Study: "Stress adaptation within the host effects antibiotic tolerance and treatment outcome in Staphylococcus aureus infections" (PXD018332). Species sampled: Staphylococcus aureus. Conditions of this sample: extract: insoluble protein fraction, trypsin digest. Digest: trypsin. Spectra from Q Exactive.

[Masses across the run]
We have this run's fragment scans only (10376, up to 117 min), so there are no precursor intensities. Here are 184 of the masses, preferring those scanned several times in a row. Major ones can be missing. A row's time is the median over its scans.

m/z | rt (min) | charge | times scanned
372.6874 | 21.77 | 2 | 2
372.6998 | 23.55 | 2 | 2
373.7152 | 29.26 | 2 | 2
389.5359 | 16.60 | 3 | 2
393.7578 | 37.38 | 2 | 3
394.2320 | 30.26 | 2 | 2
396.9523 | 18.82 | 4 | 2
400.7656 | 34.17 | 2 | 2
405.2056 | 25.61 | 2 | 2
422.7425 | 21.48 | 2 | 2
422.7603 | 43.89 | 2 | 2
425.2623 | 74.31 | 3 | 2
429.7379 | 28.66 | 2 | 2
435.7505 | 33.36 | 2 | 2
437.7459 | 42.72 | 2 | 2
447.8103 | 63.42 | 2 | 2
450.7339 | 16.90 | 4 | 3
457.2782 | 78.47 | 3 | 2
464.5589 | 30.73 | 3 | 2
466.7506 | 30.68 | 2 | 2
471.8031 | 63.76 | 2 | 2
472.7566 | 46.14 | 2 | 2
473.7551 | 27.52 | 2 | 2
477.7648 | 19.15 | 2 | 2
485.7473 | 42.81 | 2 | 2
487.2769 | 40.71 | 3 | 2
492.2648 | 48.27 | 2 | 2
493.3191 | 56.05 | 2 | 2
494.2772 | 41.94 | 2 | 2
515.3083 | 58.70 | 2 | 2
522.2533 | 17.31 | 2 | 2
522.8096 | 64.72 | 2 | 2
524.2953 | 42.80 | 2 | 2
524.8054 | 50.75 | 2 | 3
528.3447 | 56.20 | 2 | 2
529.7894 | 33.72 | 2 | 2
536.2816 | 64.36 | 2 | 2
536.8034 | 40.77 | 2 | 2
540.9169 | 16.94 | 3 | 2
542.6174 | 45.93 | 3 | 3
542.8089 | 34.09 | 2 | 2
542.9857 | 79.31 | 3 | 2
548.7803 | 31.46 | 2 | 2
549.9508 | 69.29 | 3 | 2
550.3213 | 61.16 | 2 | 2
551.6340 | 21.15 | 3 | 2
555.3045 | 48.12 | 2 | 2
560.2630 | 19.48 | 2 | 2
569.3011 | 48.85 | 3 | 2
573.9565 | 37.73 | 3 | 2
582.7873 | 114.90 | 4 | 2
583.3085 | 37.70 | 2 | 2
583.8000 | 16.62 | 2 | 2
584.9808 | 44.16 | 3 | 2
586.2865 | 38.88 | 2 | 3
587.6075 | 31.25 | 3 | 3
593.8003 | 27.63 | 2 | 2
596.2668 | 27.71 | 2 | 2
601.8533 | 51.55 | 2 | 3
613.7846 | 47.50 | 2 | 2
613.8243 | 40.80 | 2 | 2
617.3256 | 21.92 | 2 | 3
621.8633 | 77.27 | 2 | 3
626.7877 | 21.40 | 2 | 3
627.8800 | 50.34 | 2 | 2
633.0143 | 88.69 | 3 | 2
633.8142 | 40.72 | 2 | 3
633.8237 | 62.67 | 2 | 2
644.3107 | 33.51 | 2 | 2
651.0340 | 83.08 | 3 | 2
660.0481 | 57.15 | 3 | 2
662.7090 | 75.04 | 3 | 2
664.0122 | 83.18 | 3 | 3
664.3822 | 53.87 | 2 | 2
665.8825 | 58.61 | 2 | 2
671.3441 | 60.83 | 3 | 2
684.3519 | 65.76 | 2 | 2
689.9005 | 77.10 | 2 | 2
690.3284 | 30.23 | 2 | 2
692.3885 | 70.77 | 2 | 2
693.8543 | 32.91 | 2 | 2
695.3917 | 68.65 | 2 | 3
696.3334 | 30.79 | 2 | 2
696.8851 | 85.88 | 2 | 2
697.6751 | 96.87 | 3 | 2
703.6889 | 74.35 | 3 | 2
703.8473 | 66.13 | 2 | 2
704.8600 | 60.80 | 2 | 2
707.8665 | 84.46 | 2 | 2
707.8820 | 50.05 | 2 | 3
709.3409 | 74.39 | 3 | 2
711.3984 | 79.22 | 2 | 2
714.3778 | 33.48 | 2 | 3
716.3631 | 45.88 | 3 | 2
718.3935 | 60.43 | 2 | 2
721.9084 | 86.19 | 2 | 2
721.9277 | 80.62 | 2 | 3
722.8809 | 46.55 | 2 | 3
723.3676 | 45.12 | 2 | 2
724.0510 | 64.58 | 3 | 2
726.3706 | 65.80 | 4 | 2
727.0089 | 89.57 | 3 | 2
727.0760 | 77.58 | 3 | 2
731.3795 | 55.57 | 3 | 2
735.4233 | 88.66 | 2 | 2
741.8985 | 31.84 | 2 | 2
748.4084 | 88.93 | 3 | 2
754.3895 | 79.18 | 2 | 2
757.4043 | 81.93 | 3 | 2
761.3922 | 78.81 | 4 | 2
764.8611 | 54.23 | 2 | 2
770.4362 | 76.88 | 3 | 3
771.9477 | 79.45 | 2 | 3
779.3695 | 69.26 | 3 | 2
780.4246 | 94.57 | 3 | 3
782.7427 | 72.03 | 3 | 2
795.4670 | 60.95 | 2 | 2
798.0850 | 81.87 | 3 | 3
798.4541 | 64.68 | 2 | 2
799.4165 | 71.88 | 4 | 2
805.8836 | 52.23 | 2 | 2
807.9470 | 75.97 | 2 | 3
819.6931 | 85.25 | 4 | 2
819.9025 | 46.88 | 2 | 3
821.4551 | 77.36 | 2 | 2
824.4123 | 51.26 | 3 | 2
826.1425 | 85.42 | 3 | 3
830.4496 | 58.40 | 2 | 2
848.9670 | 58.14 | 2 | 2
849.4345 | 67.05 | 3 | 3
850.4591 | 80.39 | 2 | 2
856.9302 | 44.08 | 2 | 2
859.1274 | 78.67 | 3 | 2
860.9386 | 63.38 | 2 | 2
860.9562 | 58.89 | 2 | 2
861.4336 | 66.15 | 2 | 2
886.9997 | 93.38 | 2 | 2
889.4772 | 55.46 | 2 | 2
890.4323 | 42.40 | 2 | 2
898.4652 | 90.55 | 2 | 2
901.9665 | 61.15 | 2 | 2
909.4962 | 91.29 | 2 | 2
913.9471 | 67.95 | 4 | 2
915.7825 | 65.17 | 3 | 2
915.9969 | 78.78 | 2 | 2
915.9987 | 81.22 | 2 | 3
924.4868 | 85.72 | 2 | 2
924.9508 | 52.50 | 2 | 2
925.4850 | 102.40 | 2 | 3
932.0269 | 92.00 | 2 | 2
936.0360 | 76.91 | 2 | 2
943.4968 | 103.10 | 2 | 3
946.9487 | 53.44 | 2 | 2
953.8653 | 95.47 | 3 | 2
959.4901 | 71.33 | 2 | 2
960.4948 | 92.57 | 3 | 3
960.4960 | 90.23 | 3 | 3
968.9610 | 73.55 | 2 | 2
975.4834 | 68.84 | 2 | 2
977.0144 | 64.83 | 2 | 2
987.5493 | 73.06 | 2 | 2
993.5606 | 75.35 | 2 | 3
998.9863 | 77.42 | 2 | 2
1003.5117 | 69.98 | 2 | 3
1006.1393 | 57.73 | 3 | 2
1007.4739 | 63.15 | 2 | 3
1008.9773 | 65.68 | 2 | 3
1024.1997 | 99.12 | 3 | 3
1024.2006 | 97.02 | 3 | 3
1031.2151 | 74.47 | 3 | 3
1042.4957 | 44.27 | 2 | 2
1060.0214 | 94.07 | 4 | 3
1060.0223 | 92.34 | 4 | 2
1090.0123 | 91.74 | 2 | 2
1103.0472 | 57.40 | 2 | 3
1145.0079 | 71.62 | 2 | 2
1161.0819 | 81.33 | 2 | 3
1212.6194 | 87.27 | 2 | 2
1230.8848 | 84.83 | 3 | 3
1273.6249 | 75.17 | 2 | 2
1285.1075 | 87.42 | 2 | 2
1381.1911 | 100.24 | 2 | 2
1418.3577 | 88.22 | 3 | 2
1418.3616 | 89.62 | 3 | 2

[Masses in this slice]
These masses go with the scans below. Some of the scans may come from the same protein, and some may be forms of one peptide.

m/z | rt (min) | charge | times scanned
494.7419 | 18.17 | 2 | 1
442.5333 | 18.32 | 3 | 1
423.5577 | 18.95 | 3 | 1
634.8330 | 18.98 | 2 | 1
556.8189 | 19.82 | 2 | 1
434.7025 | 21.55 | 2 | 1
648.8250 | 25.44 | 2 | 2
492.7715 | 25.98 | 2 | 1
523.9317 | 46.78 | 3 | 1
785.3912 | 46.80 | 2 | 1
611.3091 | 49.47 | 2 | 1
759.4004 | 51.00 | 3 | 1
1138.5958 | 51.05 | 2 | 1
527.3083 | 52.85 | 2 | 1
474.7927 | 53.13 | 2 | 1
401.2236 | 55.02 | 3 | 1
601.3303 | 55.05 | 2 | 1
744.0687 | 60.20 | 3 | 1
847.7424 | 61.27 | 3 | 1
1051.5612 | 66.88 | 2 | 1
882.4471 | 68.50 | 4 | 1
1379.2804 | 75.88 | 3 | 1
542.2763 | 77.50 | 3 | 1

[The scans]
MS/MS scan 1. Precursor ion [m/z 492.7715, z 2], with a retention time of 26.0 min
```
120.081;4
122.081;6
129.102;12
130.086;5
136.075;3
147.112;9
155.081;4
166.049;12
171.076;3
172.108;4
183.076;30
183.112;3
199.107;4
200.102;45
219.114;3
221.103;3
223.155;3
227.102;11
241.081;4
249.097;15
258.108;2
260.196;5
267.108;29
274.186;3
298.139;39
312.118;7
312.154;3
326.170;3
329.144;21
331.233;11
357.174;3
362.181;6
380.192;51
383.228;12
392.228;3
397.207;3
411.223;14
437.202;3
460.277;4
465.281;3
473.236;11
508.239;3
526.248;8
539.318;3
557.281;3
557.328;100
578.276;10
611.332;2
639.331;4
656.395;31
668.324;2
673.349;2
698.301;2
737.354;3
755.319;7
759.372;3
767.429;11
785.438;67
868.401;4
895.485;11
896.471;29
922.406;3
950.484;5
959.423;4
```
Identified fragments:
147.112  y1 +K
260.196  y2 +I
331.233  y3 +A
460.277  y4 +E
557.328  y5 +P
656.395  y6 +V
785.438  y7 +E
200.102  b2 +AQ
329.144  b3 +E
129.102  y1-18
130.086  y1-17
539.318  y5-18
767.429  y7-18
895.485  y8-18
896.471  y8-17
183.076  b2-17
312.118  b3-17
508.239  b5-17
172.108  a2
199.107  PE-28 internal
227.102  PE internal
258.108  QE internal
298.139  PEA internal
326.170  EVP internal
357.174  QEV internal
397.207  VPEA internal
411.223  PEAI internal
First choice: AQEVPEAIK
Confidence: almost certain
Source protein: Small ribosomal subunit protein uS5 (rpsE, P66578)

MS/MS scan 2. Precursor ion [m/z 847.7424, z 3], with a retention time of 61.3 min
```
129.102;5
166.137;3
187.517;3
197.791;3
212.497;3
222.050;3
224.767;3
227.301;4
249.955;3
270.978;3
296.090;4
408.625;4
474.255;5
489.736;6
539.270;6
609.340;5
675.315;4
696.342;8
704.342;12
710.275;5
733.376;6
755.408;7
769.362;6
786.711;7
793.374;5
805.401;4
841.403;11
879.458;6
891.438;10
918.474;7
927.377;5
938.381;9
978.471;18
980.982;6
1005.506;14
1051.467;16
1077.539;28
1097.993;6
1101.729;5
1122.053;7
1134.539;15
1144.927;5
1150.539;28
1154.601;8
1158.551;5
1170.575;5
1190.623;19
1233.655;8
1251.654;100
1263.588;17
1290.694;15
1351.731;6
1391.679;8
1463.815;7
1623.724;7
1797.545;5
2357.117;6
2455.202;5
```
Identified fragments:
755.408  y6
918.474  y7 +Y
1005.506  y8 +S
1134.539  y9 +E
1263.588  y10 +E
1391.679  y11 +K
696.342  y11^2+
980.982  y16^2+
2357.117  y20
710.275  b7
938.381  b9 +VE
1051.467  b10 +L
1150.539  b11 +V
704.342  b13^2+ +KE
1623.724  b15 +ES
1097.993  b19^2+
129.102  y1-18
1170.575  y20-17^2+
First choice: SPDSGHEVELVKEESYFFNISK
Confidence: almost certain
Source protein: Methionine--tRNA ligase (metG, P67578)

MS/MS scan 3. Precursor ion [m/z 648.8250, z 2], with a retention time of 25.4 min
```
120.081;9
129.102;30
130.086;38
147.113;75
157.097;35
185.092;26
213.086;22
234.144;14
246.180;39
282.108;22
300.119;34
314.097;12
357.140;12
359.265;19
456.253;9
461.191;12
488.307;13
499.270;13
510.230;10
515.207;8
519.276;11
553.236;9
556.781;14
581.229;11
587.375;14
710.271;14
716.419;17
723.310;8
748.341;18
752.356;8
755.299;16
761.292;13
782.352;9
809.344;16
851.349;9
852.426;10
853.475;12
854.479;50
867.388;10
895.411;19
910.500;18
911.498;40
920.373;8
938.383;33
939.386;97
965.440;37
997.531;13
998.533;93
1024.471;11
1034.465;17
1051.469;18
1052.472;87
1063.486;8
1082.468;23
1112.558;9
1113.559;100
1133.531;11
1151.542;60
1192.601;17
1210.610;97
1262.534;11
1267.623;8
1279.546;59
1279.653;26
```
Relative to scan 2, the neutral mass is about 1244.57 Da lighter. Recurring here: scan 2's b7, b9 and b10. Shifted by that mass: scan 2's y11 to 147.113 (y1 here), y20 to 1112.558 (y10 here).
Identified fragments:
147.113  y1 +K
246.180  y2 +V
359.265  y3 +L
488.307  y4 +E
587.375  y5 +V
716.419  y6 +E
853.475  y7 +H
910.500  y8 +G
997.531  y9 +S
499.270  y9^2+
1112.558  y10 +D
556.781  y10^2+
185.092  b2 +SP
300.119  b3 +D
581.229  b6 +SGH
710.271  b7 +E
809.344  b8 +V
938.383  b9 +E
1051.469  b10 +L
129.102  y1-18
130.086  y1-17
282.108  b3-18
920.373  b9-18
157.097  a2
553.236  a6
357.140  PDSG internal
First choice: SPDSGHEVELVK
Confidence: almost certain
Source protein: Methionine--tRNA ligase (metG, P67578)

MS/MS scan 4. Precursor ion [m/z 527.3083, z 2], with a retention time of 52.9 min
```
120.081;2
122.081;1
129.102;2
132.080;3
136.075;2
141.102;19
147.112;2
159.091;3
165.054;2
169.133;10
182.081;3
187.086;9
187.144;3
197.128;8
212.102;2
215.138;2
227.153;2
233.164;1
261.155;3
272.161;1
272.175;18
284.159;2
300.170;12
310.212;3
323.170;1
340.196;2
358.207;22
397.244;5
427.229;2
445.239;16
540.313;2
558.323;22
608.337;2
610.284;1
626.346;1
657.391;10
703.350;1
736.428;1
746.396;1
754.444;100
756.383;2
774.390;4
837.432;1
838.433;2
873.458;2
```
Identified fragments:
147.112  y1 +K
261.155  y2 +N
358.207  y3 +P
445.239  y4 +S
558.323  y5 +I
657.391  y6 +V
754.444  y7 +P
300.170  b2 +LW
129.102  y1-18
340.196  y3-18
427.229  y4-18
540.313  y5-18
736.428  y7-18
272.175  a2
169.133  PV-28 internal
197.128  PV internal
212.102  PN internal
310.212  PVI internal
397.244  PVIS internal
608.337  PVISPN internal
159.091  imm W
First choice: LWPVISPNK
Confidence: almost certain
Source protein: Phosphatidate cytidylyltransferase (cdsA, Q99UL1)

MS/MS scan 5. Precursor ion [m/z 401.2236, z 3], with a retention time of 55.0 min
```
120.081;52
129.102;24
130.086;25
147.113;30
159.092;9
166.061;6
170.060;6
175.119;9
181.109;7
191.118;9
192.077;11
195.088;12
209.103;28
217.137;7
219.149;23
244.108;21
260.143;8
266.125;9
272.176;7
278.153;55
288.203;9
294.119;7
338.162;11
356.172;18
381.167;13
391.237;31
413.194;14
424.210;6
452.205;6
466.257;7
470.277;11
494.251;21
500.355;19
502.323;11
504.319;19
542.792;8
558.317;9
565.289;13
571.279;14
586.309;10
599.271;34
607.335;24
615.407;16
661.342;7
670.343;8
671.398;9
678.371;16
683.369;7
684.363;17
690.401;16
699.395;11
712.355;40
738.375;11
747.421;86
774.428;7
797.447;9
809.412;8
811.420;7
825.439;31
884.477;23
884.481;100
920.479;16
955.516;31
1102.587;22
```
Identified fragments:
147.113  y1 +K
278.153  y2 +M
391.237  y3 +L
504.319  y4 +I
690.401  y5 +W
747.421  y6 +G
884.481  y7 +H
955.516  y8 +A
1102.587  y9 +F
811.420  b7
129.102  y1-18
130.086  y1-17
260.143  y2-18
494.251  b5-18
219.149  a2
181.109  AH-28 internal
195.088  HG internal
209.103  AH internal
244.108  GW internal
266.125  AHG internal
356.172  FAH internal
381.167  HGW internal
413.194  FAHG internal
452.205  AHGW internal
470.277  GWIL internal
120.081  imm F
159.092  imm W
First choice: VFAHGWILMK
Confidence: almost certain
Source protein: Methionine--tRNA ligase (metG, P67578)

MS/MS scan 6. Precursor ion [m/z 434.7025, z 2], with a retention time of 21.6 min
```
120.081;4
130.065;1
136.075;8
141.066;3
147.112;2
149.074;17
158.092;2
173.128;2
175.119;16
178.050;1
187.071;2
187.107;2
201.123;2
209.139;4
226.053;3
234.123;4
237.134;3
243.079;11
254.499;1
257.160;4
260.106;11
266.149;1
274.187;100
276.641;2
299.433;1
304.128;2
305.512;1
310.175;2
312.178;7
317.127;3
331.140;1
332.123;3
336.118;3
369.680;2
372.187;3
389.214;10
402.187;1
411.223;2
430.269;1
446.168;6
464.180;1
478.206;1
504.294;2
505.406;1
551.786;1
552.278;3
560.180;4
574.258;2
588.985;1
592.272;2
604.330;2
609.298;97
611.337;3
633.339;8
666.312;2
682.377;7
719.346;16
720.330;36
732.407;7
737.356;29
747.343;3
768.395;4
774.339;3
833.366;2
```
Identified fragments:
175.119  y1 +R
274.187  y2 +V
389.214  y3 +D
552.278  y4 +Y
276.641  y4^2+
609.298  y5 +G
737.356  y6 +Q
260.106  b2 +MQ
317.127  b3 +G
158.092  y1-17
257.160  y2-17
372.187  y3-17
592.272  y5-17
719.346  y6-18
720.330  y6-17
243.079  b2-17
336.118  GYD internal
464.180  QGYD internal
136.075  imm Y
First choice: MQGYDVR
Confidence: almost certain
Source protein: Methionine--tRNA ligase (metG, P67578)

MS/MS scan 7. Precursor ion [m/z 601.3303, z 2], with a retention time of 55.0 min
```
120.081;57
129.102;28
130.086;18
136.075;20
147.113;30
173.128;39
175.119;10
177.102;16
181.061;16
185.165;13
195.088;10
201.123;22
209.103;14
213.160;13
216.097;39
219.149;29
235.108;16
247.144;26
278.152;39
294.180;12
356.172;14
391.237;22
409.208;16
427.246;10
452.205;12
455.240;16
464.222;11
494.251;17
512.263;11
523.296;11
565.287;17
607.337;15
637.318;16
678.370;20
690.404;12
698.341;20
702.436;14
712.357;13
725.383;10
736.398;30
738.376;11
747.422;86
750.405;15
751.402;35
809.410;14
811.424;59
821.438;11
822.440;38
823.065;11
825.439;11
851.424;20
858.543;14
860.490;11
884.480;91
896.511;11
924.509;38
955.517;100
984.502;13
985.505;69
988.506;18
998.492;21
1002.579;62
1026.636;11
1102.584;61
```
The same neutral mass as scan 5, at another charge and at about the same time. Shared peaks include that scan's y1, y2, y3, y5, y6, y7, y8 and y9.
Identified fragments:
147.113  y1 +K
278.152  y2 +M
391.237  y3 +L
690.404  y5 +WI
747.422  y6 +G
884.480  y7 +H
955.517  y8 +A
1102.584  y9 +F
247.144  b2 +VF
455.240  b4 +AH
512.263  b5 +G
698.341  b6 +W
811.424  b7 +I
924.509  b8 +L
129.102  y1-18
130.086  y1-17
494.251  b5-18
219.149  a2
427.246  a4
896.511  a8
195.088  HG internal
209.103  AH internal
356.172  FAH internal
452.205  AHGW internal
120.081  imm F
First choice: VFAHGWILMK
Confidence: almost certain
Source protein: Methionine--tRNA ligase (metG, P67578)

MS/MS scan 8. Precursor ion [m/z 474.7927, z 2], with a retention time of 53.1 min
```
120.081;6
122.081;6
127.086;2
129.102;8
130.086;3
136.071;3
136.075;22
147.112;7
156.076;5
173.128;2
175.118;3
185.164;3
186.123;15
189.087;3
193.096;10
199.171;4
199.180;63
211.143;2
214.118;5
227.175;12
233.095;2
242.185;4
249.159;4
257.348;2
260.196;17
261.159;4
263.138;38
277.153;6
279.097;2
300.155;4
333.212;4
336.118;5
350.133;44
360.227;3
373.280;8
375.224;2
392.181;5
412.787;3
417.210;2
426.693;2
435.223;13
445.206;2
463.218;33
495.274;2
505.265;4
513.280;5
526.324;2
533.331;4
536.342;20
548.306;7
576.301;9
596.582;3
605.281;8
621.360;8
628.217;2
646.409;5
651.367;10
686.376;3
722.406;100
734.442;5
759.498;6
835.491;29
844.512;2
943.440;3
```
Identified fragments:
147.112  y1 +K
260.196  y2 +L
373.280  y3 +I
536.342  y4 +Y
651.367  y5 +D
722.406  y6 +A
835.491  y7 +I
227.175  b2 +II
576.301  b5 +ADY
129.102  y1-18
130.086  y1-17
242.185  y2-18
199.180  a2
548.306  a5
249.159  YI-28 internal
277.153  YI internal
279.097  DY internal
300.155  IAD internal
350.133  ADY internal
392.181  DYI internal
463.218  IADY internal
505.265  DYIL internal
136.075  imm Y
First choice: IIADYILK
Confidence: almost certain
Source protein: RpiR family transcriptional regulator (ybbH_3, A0AAX2K0U3)

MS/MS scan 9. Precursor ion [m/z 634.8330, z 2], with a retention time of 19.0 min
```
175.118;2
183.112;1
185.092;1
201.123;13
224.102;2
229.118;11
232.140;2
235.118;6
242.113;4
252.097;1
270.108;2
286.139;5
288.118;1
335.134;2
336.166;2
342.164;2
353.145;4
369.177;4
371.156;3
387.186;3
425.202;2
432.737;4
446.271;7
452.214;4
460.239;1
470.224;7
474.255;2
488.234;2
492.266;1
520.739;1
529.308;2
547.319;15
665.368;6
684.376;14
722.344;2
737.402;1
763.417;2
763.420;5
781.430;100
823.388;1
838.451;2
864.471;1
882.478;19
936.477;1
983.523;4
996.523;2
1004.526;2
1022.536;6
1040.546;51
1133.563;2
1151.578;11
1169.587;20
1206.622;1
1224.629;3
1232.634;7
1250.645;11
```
Identified fragments:
175.118  y1 +R
232.140  y2 +G
446.271  y4 +IT
547.319  y5 +T
684.376  y6 +H
781.430  y7 +P
882.478  y8 +T
983.523  y9 +T
492.266  y9^2+
1040.546  y10 +G
1169.587  y11 +E
229.118  b2 +VE
286.139  b3 +G
387.186  b4 +T
488.234  b5 +T
722.344  b7 +PH
823.388  b8 +T
936.477  b9 +I
529.308  y5-18
763.420  y7-18
864.471  y8-18
432.737  y8-18^2+
1022.536  y10-18
1151.578  y11-18
369.177  b4-18
470.224  b5-18
201.123  a2
460.239  a5
235.118  PH internal
270.108  EGT-18 internal
288.118  EGT internal
336.166  TPH internal
First choice: VEGTTPHTITGR
Confidence: almost certain
Source protein: Small ribosomal subunit protein uS5 (rpsE, P66578)

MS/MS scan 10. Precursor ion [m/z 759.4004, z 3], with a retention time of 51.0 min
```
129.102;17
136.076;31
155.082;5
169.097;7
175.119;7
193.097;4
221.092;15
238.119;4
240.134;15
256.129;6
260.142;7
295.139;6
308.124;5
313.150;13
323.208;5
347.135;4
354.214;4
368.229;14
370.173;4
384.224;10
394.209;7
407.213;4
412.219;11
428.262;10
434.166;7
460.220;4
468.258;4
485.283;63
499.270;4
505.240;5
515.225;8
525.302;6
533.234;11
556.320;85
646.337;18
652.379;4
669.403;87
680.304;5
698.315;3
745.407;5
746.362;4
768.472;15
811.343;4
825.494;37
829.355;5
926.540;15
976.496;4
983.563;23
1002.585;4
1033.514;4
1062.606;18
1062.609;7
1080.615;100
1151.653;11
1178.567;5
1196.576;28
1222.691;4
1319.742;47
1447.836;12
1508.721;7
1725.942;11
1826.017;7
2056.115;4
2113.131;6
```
Identified fragments:
175.119  y1 +R
428.262  y4 +GPV
485.283  y5 +G
556.320  y6 +A
669.403  y7 +I
768.472  y8 +V
825.494  y9 +G
926.540  y10 +T
983.563  y11 +G
1080.615  y12 +P
1151.653  y13 +A
1222.691  y14 +A
1319.742  y15 +P
1447.836  y16 +K
1725.942  y18 +FM
2056.115  y22
2113.131  y23 +G
221.092  b2 +YG
308.124  b3 +S
698.315  b7
829.355  b8 +M
1196.576  b12
1508.721  b16
354.214  y3-17
468.258  y5-17
652.379  y7-17
1062.606  y12-18
347.135  b4-18
434.166  b5-18
533.234  b6-18
680.304  b7-18
811.343  b8-18
1178.567  b12-18
193.097  a2
155.082  PG internal
169.097  PA internal
238.119  PGT-18 internal
240.134  PAA internal
256.129  PGT internal
260.142  MK internal
313.150  PGTG internal
368.229  KPAA internal
394.209  PAAPG internal
407.213  FMK internal
412.219  PGTGV internal
525.302  PGTGVI internal
136.076  imm Y
First choice: YGSGSVFMKPAAPGTGVIAGGPVR
Confidence: almost certain
Source protein: Small ribosomal subunit protein uS5 (rpsE, P66578)

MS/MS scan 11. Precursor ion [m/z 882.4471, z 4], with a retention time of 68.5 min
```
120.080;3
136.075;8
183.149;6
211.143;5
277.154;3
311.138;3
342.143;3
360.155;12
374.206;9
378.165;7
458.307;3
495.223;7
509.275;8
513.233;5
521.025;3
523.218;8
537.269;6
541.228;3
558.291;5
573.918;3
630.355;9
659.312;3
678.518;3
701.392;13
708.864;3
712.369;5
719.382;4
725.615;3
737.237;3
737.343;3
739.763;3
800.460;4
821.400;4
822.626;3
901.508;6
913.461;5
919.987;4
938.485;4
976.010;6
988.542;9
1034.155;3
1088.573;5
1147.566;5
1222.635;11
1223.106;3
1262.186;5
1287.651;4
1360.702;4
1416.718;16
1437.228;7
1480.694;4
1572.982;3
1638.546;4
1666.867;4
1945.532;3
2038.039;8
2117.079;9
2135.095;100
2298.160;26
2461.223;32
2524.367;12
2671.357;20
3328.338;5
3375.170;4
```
Identified fragments:
458.307  y4
630.355  y6 +GD
701.392  y7 +A
800.460  y8 +V
901.508  y9 +T
988.542  y10 +S
1222.635  y12 +AY
1416.718  y14 +GH
708.864  y14^2+
1666.867  y16 +HI
976.010  y19^2+ +GNL
2038.039  y20 +S
2135.095  y21 +P
712.369  y21^3+
2298.160  y22 +Y
2461.223  y23 +Y
1287.651  y24^2+ +I
2671.357  y25 +P
1437.228  y27^2+ +TT
378.165  b3 +ETF
541.228  b4 +Y
938.485  y18-18^2+
2117.079  y21-18
360.155  b3-18
523.218  b4-18
737.343  b6-18
513.233  a4
183.149  PI-28 internal
211.143  PI internal
277.154  YI internal
311.138  FY internal
374.206  PIY internal
537.269  PIYY internal
120.080  imm F
136.075  imm Y
First choice: ETFYITTPIYYPSGNLHIGHAYSTVAGDVIAR
Confidence: almost certain
Source protein: Methionine--tRNA ligase (metG, P67578)

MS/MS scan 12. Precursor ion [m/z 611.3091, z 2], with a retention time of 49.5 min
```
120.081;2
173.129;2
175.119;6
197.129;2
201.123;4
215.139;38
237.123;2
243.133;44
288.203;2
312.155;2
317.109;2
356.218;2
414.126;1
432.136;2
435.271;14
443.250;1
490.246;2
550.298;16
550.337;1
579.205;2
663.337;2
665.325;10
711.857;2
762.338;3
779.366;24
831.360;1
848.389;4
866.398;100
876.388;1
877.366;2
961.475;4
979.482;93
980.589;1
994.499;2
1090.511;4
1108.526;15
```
Identified fragments:
175.119  y1 +R
288.203  y2 +I
435.271  y3 +F
550.298  y4 +D
665.325  y5 +D
779.366  y6 +N
866.398  y7 +S
979.482  y8 +I
490.246  y8^2+
1108.526  y9 +E
243.133  b2 +LE
356.218  b3 +I
443.250  b4 +S
762.338  y6-17
848.389  y7-18
961.475  y8-18
1090.511  y9-18
215.139  a2
173.129  IS-28 internal
201.123  IS internal
317.109  SND internal
432.136  SNDD internal
120.081  imm F
First choice: LEISNDDFIR
Confidence: almost certain
Source protein: Methionine--tRNA ligase (metG, P67578)

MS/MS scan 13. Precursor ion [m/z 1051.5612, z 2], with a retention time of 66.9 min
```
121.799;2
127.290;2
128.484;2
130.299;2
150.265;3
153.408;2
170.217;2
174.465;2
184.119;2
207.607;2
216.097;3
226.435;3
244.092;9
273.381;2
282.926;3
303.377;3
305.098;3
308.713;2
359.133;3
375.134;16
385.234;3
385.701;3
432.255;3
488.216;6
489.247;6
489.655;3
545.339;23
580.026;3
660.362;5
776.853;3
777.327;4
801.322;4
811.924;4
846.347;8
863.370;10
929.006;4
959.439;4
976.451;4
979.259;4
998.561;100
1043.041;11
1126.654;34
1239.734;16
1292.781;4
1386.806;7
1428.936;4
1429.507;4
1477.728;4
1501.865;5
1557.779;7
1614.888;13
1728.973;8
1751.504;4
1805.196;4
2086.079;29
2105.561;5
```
Identified fragments:
432.255  y4
545.339  y5 +L
660.362  y6 +D
998.561  y10
1126.654  y11 +K
1239.734  y12 +I
1386.806  y13 +F
1614.888  y15 +NN
244.092  b2 +NE
375.134  b3 +M
488.216  b4 +I
863.370  b7 +NNF
976.451  b8 +I
1557.779  b14
846.347  b7-17
216.097  a2
1043.041  parent-17^2+
489.247  INNF internal
First choice: NEMINNFIKPGLADLAVSR
Confidence: almost certain
Source protein: Methionine--tRNA ligase (metG, P67578)

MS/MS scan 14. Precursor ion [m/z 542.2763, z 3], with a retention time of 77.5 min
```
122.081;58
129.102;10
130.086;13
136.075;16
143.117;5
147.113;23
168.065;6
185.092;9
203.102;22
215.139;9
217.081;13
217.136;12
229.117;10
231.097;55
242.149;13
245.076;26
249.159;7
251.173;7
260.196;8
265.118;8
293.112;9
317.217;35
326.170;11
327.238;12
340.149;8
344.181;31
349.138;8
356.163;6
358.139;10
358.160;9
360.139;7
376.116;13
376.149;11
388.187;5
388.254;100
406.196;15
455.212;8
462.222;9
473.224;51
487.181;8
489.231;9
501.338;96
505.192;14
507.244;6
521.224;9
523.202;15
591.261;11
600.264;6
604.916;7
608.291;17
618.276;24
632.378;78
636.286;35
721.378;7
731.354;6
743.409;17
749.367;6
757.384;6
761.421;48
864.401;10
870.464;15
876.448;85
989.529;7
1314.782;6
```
Identified fragments:
147.113  y1 +K
260.196  y2 +I
317.217  y3 +G
388.254  y4 +A
501.338  y5 +I
251.173  y5^2+
632.378  y6 +M
761.421  y7 +E
876.448  y8 +D
989.529  y9 +L
231.097  b2 +TE
344.181  b3 +I
473.224  b4 +E
636.286  b5 +Y
749.367  b6 +L
864.401  b7 +D
129.102  y1-18
130.086  y1-17
743.409  y7-18
326.170  b3-18
455.212  b4-18
618.276  b5-18
731.354  b6-18
203.102  a2
608.291  a5
721.378  a6
217.081  DE-28 internal
229.117  LD internal
242.149  IAG internal
245.076  DE internal
265.118  EY-28 internal
293.112  EY internal
340.149  LDE-18 internal
358.160  LDE internal
376.116  DEM internal
388.187  IEY-18 internal
406.196  IEY internal
521.224  EYLD internal
136.075  imm Y
First choice: TEIEYLDEMIAGIK
Confidence: almost certain
Source protein: Methionine--tRNA ligase (metG, P67578)

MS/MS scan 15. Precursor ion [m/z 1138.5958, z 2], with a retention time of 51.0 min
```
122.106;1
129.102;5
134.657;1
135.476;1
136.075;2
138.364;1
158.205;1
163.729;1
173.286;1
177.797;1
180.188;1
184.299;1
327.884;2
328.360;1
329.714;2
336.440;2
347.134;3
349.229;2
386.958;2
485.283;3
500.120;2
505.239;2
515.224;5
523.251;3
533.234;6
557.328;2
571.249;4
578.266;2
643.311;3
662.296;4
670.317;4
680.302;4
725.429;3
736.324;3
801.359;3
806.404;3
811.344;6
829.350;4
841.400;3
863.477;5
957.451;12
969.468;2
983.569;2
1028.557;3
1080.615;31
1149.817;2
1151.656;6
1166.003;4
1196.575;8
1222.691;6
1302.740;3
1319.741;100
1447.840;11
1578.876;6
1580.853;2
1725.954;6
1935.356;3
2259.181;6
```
The same neutral mass as scan 10, at another charge and at about the same time. Shared peaks include scan 10's y5, y11, y12, y13, y14, y15, y16 and y18.
Identified fragments:
485.283  y5
983.569  y11
1080.615  y12 +P
1151.656  y13 +A
1222.691  y14 +A
1319.741  y15 +P
1447.840  y16 +K
1578.876  y17 +M
1725.954  y18 +F
863.477  y18^2+
1028.557  y22^2+
829.350  b8
957.451  b9 +K
1196.575  b12 +PAA
347.134  b4-18
533.234  b6-18
680.302  b7-18
811.344  b8-18
801.359  a8
136.075  imm Y
First choice: YGSGSVFMKPAAPGTGVIAGGPVR
Confidence: highly likely
Source protein: Small ribosomal subunit protein uS5 (rpsE, P66578)

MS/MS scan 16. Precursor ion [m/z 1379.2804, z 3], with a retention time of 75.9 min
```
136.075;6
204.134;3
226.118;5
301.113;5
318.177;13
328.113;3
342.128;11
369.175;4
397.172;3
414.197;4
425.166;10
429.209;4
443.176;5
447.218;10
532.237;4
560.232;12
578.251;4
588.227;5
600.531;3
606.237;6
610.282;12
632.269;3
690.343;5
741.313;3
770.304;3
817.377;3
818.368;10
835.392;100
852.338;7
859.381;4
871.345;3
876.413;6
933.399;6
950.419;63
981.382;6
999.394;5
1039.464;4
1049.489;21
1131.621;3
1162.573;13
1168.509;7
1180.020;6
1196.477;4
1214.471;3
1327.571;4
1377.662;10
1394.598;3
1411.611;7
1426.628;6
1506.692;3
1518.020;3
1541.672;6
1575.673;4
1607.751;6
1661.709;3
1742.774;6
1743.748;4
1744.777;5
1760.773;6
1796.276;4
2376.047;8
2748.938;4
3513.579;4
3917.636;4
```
Identified fragments:
204.134  y2 +GK
318.177  y3 +N
447.218  y4 +E
610.282  y5 +Y
835.392  y7 +PQ
950.419  y8 +D
1049.489  y9 +V
1162.573  y10 +L
1377.662  y12 +SQ
1506.692  y13 +E
1607.751  y14 +T
2376.047  y20
301.113  b3 +QGD
414.197  b4 +I
690.343  b6 +YL
876.413  b8 +GE
1039.464  b9 +Y
1168.509  b10 +E
1411.611  b12 +GW
1661.709  b14 +YS
1760.773  b15 +V
429.209  y4-18
817.377  y7-18
818.368  y7-17
933.399  y8-17
1180.020  y20-17^2+
397.172  b4-17
560.232  b5-17
859.381  b8-17
1394.598  b12-17
1742.774  b15-18
1743.748  b15-17
226.118  PQ internal
342.128  PDE internal
443.176  PDET internal
606.237  PDETY internal
632.269  PQYEN internal
136.075  imm Y
First choice: QGDIYLGEYEGWYSVPDETYYTESQLVDPQYENGK
Confidence: almost certain
Source protein: Methionine--tRNA ligase (metG, P67578)

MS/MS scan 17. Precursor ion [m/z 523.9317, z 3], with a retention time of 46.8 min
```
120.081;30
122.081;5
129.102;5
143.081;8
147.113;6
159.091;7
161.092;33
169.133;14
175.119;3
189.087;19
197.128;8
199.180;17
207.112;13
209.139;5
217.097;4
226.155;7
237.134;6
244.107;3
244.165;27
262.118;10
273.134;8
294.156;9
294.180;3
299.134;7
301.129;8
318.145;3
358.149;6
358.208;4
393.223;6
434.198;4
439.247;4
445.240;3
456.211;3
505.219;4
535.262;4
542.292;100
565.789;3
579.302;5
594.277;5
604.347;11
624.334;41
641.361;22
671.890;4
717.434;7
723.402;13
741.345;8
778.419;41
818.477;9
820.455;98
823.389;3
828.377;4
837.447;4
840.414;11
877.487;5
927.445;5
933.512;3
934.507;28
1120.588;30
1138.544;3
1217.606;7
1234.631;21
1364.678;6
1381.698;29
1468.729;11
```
Identified fragments:
147.113  y1 +K
244.165  y2 +P
358.208  y3 +N
445.240  y4 +S
542.292  y5 +P
641.361  y6 +V
778.419  y7 +H
877.487  y8 +V
439.247  y8^2+
934.507  y9 +G
1120.588  y10 +W
1234.631  y11 +N
1381.698  y12 +F
1468.729  y13 +S
189.087  b2 +TS
129.102  y1-18
226.155  y2-18
624.334  y6-17
1217.606  y11-17
1364.678  y12-17
318.145  b3-18
456.211  b8-18^2+
161.092  a2
169.133  VP-28 internal
197.128  VP internal
209.139  VH-28 internal
237.134  VH internal
244.107  WG internal
262.118  FN internal
273.134  NW-28 internal
294.156  GVH internal
299.134  PSN internal
301.129  NW internal
358.149  NWG internal
393.223  GVHV internal
505.219  FNWG internal
120.081  imm F
159.091  imm W
First choice: TSFNWGVHVPSNPK
Confidence: almost certain
Source protein: Methionine--tRNA ligase (metG, P67578)
Probable second peptide in the scan: NDTIMNIVK (2+), giving y5 604.347, y6 717.434, y7 818.477, y8 933.512

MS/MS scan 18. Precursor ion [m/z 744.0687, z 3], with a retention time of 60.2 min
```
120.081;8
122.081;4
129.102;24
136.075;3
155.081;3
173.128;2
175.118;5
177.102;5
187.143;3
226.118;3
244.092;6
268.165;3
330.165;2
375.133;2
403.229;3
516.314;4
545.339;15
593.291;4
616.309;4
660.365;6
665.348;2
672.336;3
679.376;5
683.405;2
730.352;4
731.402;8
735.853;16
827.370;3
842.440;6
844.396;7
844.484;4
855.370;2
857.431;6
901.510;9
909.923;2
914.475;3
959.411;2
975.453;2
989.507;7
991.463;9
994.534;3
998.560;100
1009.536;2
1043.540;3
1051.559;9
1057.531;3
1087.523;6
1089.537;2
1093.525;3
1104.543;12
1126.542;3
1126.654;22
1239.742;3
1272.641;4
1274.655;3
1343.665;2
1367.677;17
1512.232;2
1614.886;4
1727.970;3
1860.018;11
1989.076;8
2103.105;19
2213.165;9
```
Against scan 13, this peptide measures about 128.08 Da heavier. The peaks in common include scan 13's y5, y6, y10, y11, y12 and y15. Shifted by that mass: that scan's b7 to 991.463 (b8 here), b8 to 1104.543 (b9 here).
Identified fragments:
175.118  y1 +R
545.339  y5
660.365  y6 +D
731.402  y7 +A
844.484  y8 +L
901.510  y9 +G
998.560  y10 +P
1126.654  y11 +K
1239.742  y12 +I
1614.886  y15 +NNF
1727.970  y16 +I
994.534  y18^2+ +EM
1051.559  y19^2+ +N
616.309  b5
730.352  b6 +N
844.396  b7 +N
991.463  b8 +F
1104.543  b9 +I
665.348  b11^2+ +KP
226.118  b2-17
827.370  b7-17
1087.523  b9-17
155.081  PG internal
244.092  NE internal
268.165  PGL internal
375.133  NEM internal
120.081  imm F
First choice: KNEMINNFIKPGLADLAVSR
Confidence: almost certain
Source protein: Methionine--tRNA ligase (metG, P67578)

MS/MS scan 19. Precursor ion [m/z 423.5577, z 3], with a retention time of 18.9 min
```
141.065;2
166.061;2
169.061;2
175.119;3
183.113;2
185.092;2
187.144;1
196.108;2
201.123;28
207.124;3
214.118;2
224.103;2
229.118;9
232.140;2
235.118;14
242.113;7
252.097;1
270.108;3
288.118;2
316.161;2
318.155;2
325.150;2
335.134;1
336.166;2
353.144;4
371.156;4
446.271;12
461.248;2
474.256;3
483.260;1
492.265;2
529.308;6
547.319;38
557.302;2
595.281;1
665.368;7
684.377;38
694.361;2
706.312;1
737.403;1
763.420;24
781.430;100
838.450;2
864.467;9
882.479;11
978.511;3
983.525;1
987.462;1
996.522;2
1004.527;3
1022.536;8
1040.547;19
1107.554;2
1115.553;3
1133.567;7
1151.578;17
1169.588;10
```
The same neutral mass as scan 9, at another charge and at about the same time. The peaks in common include scan 9's y5, y6, y7, y8, y9, y9^2+, y10 and y11.
Identified fragments:
175.119  y1 +R
232.140  y2 +G
446.271  y4 +IT
547.319  y5 +T
684.377  y6 +H
781.430  y7 +P
882.479  y8 +T
983.525  y9 +T
492.265  y9^2+
1040.547  y10 +G
1169.588  y11 +E
229.118  b2 +VE
316.161  y3-17
529.308  y5-18
763.420  y7-18
864.467  y8-18
483.260  y9-18^2+
1022.536  y10-18
1151.578  y11-18
201.123  a2
207.124  PH-28 internal
235.118  PH internal
270.108  EGT-18 internal
288.118  EGT internal
318.155  TPH-18 internal
336.166  TPH internal
First choice: VEGTTPHTITGR
Confidence: almost certain
Source protein: Small ribosomal subunit protein uS5 (rpsE, P66578)

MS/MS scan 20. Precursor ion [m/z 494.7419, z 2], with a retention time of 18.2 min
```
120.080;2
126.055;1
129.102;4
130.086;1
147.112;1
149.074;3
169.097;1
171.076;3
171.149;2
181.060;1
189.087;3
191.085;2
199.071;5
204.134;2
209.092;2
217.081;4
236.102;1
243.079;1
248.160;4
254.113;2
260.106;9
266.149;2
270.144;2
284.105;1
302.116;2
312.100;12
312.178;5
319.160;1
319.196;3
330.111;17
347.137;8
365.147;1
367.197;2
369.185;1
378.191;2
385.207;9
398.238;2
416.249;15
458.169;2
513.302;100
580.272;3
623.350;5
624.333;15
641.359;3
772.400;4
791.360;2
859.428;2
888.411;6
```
Identified fragments:
147.112  y1 +K
248.160  y2 +T
319.196  y3 +A
416.249  y4 +P
513.302  y5 +P
641.359  y6 +Q
772.400  y7 +M
859.428  y8 +S
217.081  b2 +ES
129.102  y1-18
130.086  y1-17
398.238  y4-18
623.350  y6-18
624.333  y6-17
312.178  y6-18^2+
378.191  y7-17^2+
199.071  b2-18
330.111  b3-18
458.169  b4-18
189.087  a2
169.097  PA internal
260.106  MQ internal
266.149  PPA internal
270.144  PAT internal
347.137  SMQ internal
367.197  PPAT internal
First choice: ESMQPPATK
Confidence: almost certain
Source protein: a variant or close relative of Methionine--tRNA ligase (metG, P67578)

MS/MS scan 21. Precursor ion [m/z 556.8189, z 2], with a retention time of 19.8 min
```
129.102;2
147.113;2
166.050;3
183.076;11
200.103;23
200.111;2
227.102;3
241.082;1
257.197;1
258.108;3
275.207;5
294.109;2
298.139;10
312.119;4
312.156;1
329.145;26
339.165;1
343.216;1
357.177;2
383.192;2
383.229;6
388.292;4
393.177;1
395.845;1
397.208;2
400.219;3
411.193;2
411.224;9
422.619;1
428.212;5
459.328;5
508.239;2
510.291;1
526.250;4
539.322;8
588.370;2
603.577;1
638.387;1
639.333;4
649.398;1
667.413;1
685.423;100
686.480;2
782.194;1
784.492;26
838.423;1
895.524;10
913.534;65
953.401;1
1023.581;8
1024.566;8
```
Relative to scan 1, the neutral mass is about 128.09 Da heavier. Recurring here: scan 1's b2, b3 and y1. Shifted by that mass: that scan's y2 to 388.292 (y3 here), y3 to 459.328 (y4 here), y4 to 588.370 (y5 here), y5 to 685.423 (y6 here), y6 to 784.492 (y7 here).
Identified fragments:
147.113  y1 +K
275.207  y2 +K
388.292  y3 +I
459.328  y4 +A
588.370  y5 +E
685.423  y6 +P
343.216  y6^2+
784.492  y7 +V
913.534  y8 +E
200.103  b2 +AQ
329.145  b3 +E
428.212  b4 +V
838.423  b8
129.102  y1-18
257.197  y2-18
667.413  y6-18
895.524  y8-18
1023.581  y9-18
1024.566  y9-17
183.076  b2-17
312.119  b3-17
508.239  b5-17
400.219  a4
227.102  PE internal
258.108  QE internal
298.139  PEA internal
339.165  QEV-18 internal
357.177  QEV internal
397.208  VPEA internal
411.224  PEAI internal
First choice: AQEVPEAIKK
Confidence: almost certain
Source protein: Small ribosomal subunit protein uS5 (rpsE, P66578)

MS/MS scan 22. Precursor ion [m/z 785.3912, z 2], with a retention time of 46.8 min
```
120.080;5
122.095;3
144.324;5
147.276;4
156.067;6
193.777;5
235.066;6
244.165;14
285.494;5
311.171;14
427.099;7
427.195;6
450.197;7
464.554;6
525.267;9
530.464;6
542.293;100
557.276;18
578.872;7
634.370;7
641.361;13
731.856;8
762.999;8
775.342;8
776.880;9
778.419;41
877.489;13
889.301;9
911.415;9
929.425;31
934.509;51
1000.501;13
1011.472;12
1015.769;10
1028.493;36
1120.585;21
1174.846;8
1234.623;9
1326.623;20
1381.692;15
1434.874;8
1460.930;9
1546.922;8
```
The same neutral mass as scan 17, in a different charge state and at about the same time. Recurring here: that scan's y5, y6, y7, y8, y9, y10, y11 and y12.
Identified fragments:
244.165  y2 +PK
542.293  y5 +PSN
641.361  y6 +V
778.419  y7 +H
877.489  y8 +V
934.509  y9 +G
1120.585  y10 +W
1234.623  y11 +N
1381.692  y12 +F
450.197  b4
929.425  b8
1028.493  b9 +V
1326.623  b12 +PSN
525.267  y5-17
775.342  b7-17
911.415  b8-18
1011.472  b9-17
1000.501  a9
776.880  parent-17^2+
120.080  imm F
First choice: TSFNWGVHVPSNPK
Confidence: almost certain
Source protein: Methionine--tRNA ligase (metG, P67578)

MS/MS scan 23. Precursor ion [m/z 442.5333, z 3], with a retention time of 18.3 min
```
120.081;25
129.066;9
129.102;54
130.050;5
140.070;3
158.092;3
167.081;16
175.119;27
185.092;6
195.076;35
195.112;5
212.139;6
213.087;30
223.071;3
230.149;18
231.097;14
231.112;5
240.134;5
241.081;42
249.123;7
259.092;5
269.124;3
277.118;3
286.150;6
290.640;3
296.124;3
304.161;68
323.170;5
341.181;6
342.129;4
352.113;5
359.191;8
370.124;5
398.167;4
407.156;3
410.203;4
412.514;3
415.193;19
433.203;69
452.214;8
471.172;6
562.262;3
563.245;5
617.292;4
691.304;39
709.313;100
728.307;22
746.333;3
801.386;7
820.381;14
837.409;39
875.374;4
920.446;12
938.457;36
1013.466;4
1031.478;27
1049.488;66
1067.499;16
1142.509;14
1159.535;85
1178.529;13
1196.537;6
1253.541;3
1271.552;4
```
Identified fragments:
175.119  y1 +R
304.161  y2 +E
433.203  y3 +E
290.640  y4^2+ +F
709.313  y5 +E
837.409  y6 +K
938.457  y7 +T
1067.499  y8 +E
1196.537  y9 +E
259.092  b2 +EE
158.092  y1-17
286.150  y2-18
415.193  y3-18
562.262  y4-18
563.245  y4-17
691.304  y5-18
820.381  y6-17
410.203  y6-18^2+
920.446  y7-18
1049.488  y8-18
1178.529  y9-18
241.081  b2-18
370.124  b3-18
471.172  b4-18
728.307  b6-18
875.374  b7-18
231.097  a2
212.139  TK-18 internal
230.149  TK internal
249.123  EF-28 internal
277.118  EF internal
341.181  ETK-18 internal
359.191  ETK internal
120.081  imm F
First choice: EEETKEFEER
Confidence: almost certain
Source protein: Small ribosomal subunit protein uS5 (rpsE, P66578)

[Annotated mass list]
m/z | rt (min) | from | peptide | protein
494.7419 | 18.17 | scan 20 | ESMQPPATK | a variant or close relative of metG
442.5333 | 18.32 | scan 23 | EEETKEFEER | rpsE
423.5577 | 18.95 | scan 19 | VEGTTPHTITGR | rpsE
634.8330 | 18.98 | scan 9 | VEGTTPHTITGR | rpsE
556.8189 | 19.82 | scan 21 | AQEVPEAIKK | rpsE
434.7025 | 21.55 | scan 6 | MQGYDVR | metG
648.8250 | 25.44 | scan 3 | SPDSGHEVELVK | metG
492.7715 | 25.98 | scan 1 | AQEVPEAIK | rpsE
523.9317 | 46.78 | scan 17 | TSFNWGVHVPSNPK | metG
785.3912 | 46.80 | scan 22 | TSFNWGVHVPSNPK | metG
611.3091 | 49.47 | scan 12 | LEISNDDFIR | metG
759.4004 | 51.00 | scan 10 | YGSGSVFMKPAAPGTGVIAGGPVR | rpsE
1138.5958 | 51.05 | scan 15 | YGSGSVFMKPAAPGTGVIAGGPVR | rpsE
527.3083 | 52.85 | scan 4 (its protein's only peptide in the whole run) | LWPVISPNK | cdsA (rests on one peptide)
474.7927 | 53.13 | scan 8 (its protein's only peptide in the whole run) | IIADYILK | RpiR family transcriptional regulator (A0AAX2K0U3) (rests on one peptide)
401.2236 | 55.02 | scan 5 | VFAHGWILMK | metG
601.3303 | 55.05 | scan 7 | VFAHGWILMK | metG
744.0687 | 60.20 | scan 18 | KNEMINNFIKPGLADLAVSR | metG
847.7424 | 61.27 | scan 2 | SPDSGHEVELVKEESYFFNISK | metG
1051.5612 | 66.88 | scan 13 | NEMINNFIKPGLADLAVSR | metG
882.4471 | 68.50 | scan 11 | ETFYITTPIYYPSGNLHIGHAYSTVAGDVIAR | metG
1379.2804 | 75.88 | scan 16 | QGDIYLGEYEGWYSVPDETYYTESQLVDPQYENGK | metG
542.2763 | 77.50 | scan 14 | TEIEYLDEMIAGIK | metG

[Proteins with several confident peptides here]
- Scans 1, 9, 10, 15, 19, 21 and 23: 5 peptides of Small ribosomal subunit protein uS5 (rpsE, P66578). These scans cover residues 5-14, 53-62 and 77-112 of its 166 residues.
- Scans 2, 3, 5, 6, 7, 11, 12, 13, 14, 16, 17, 18, 20 and 22: 12 peptides of Methionine--tRNA ligase (metG, P67578) or of its close relatives.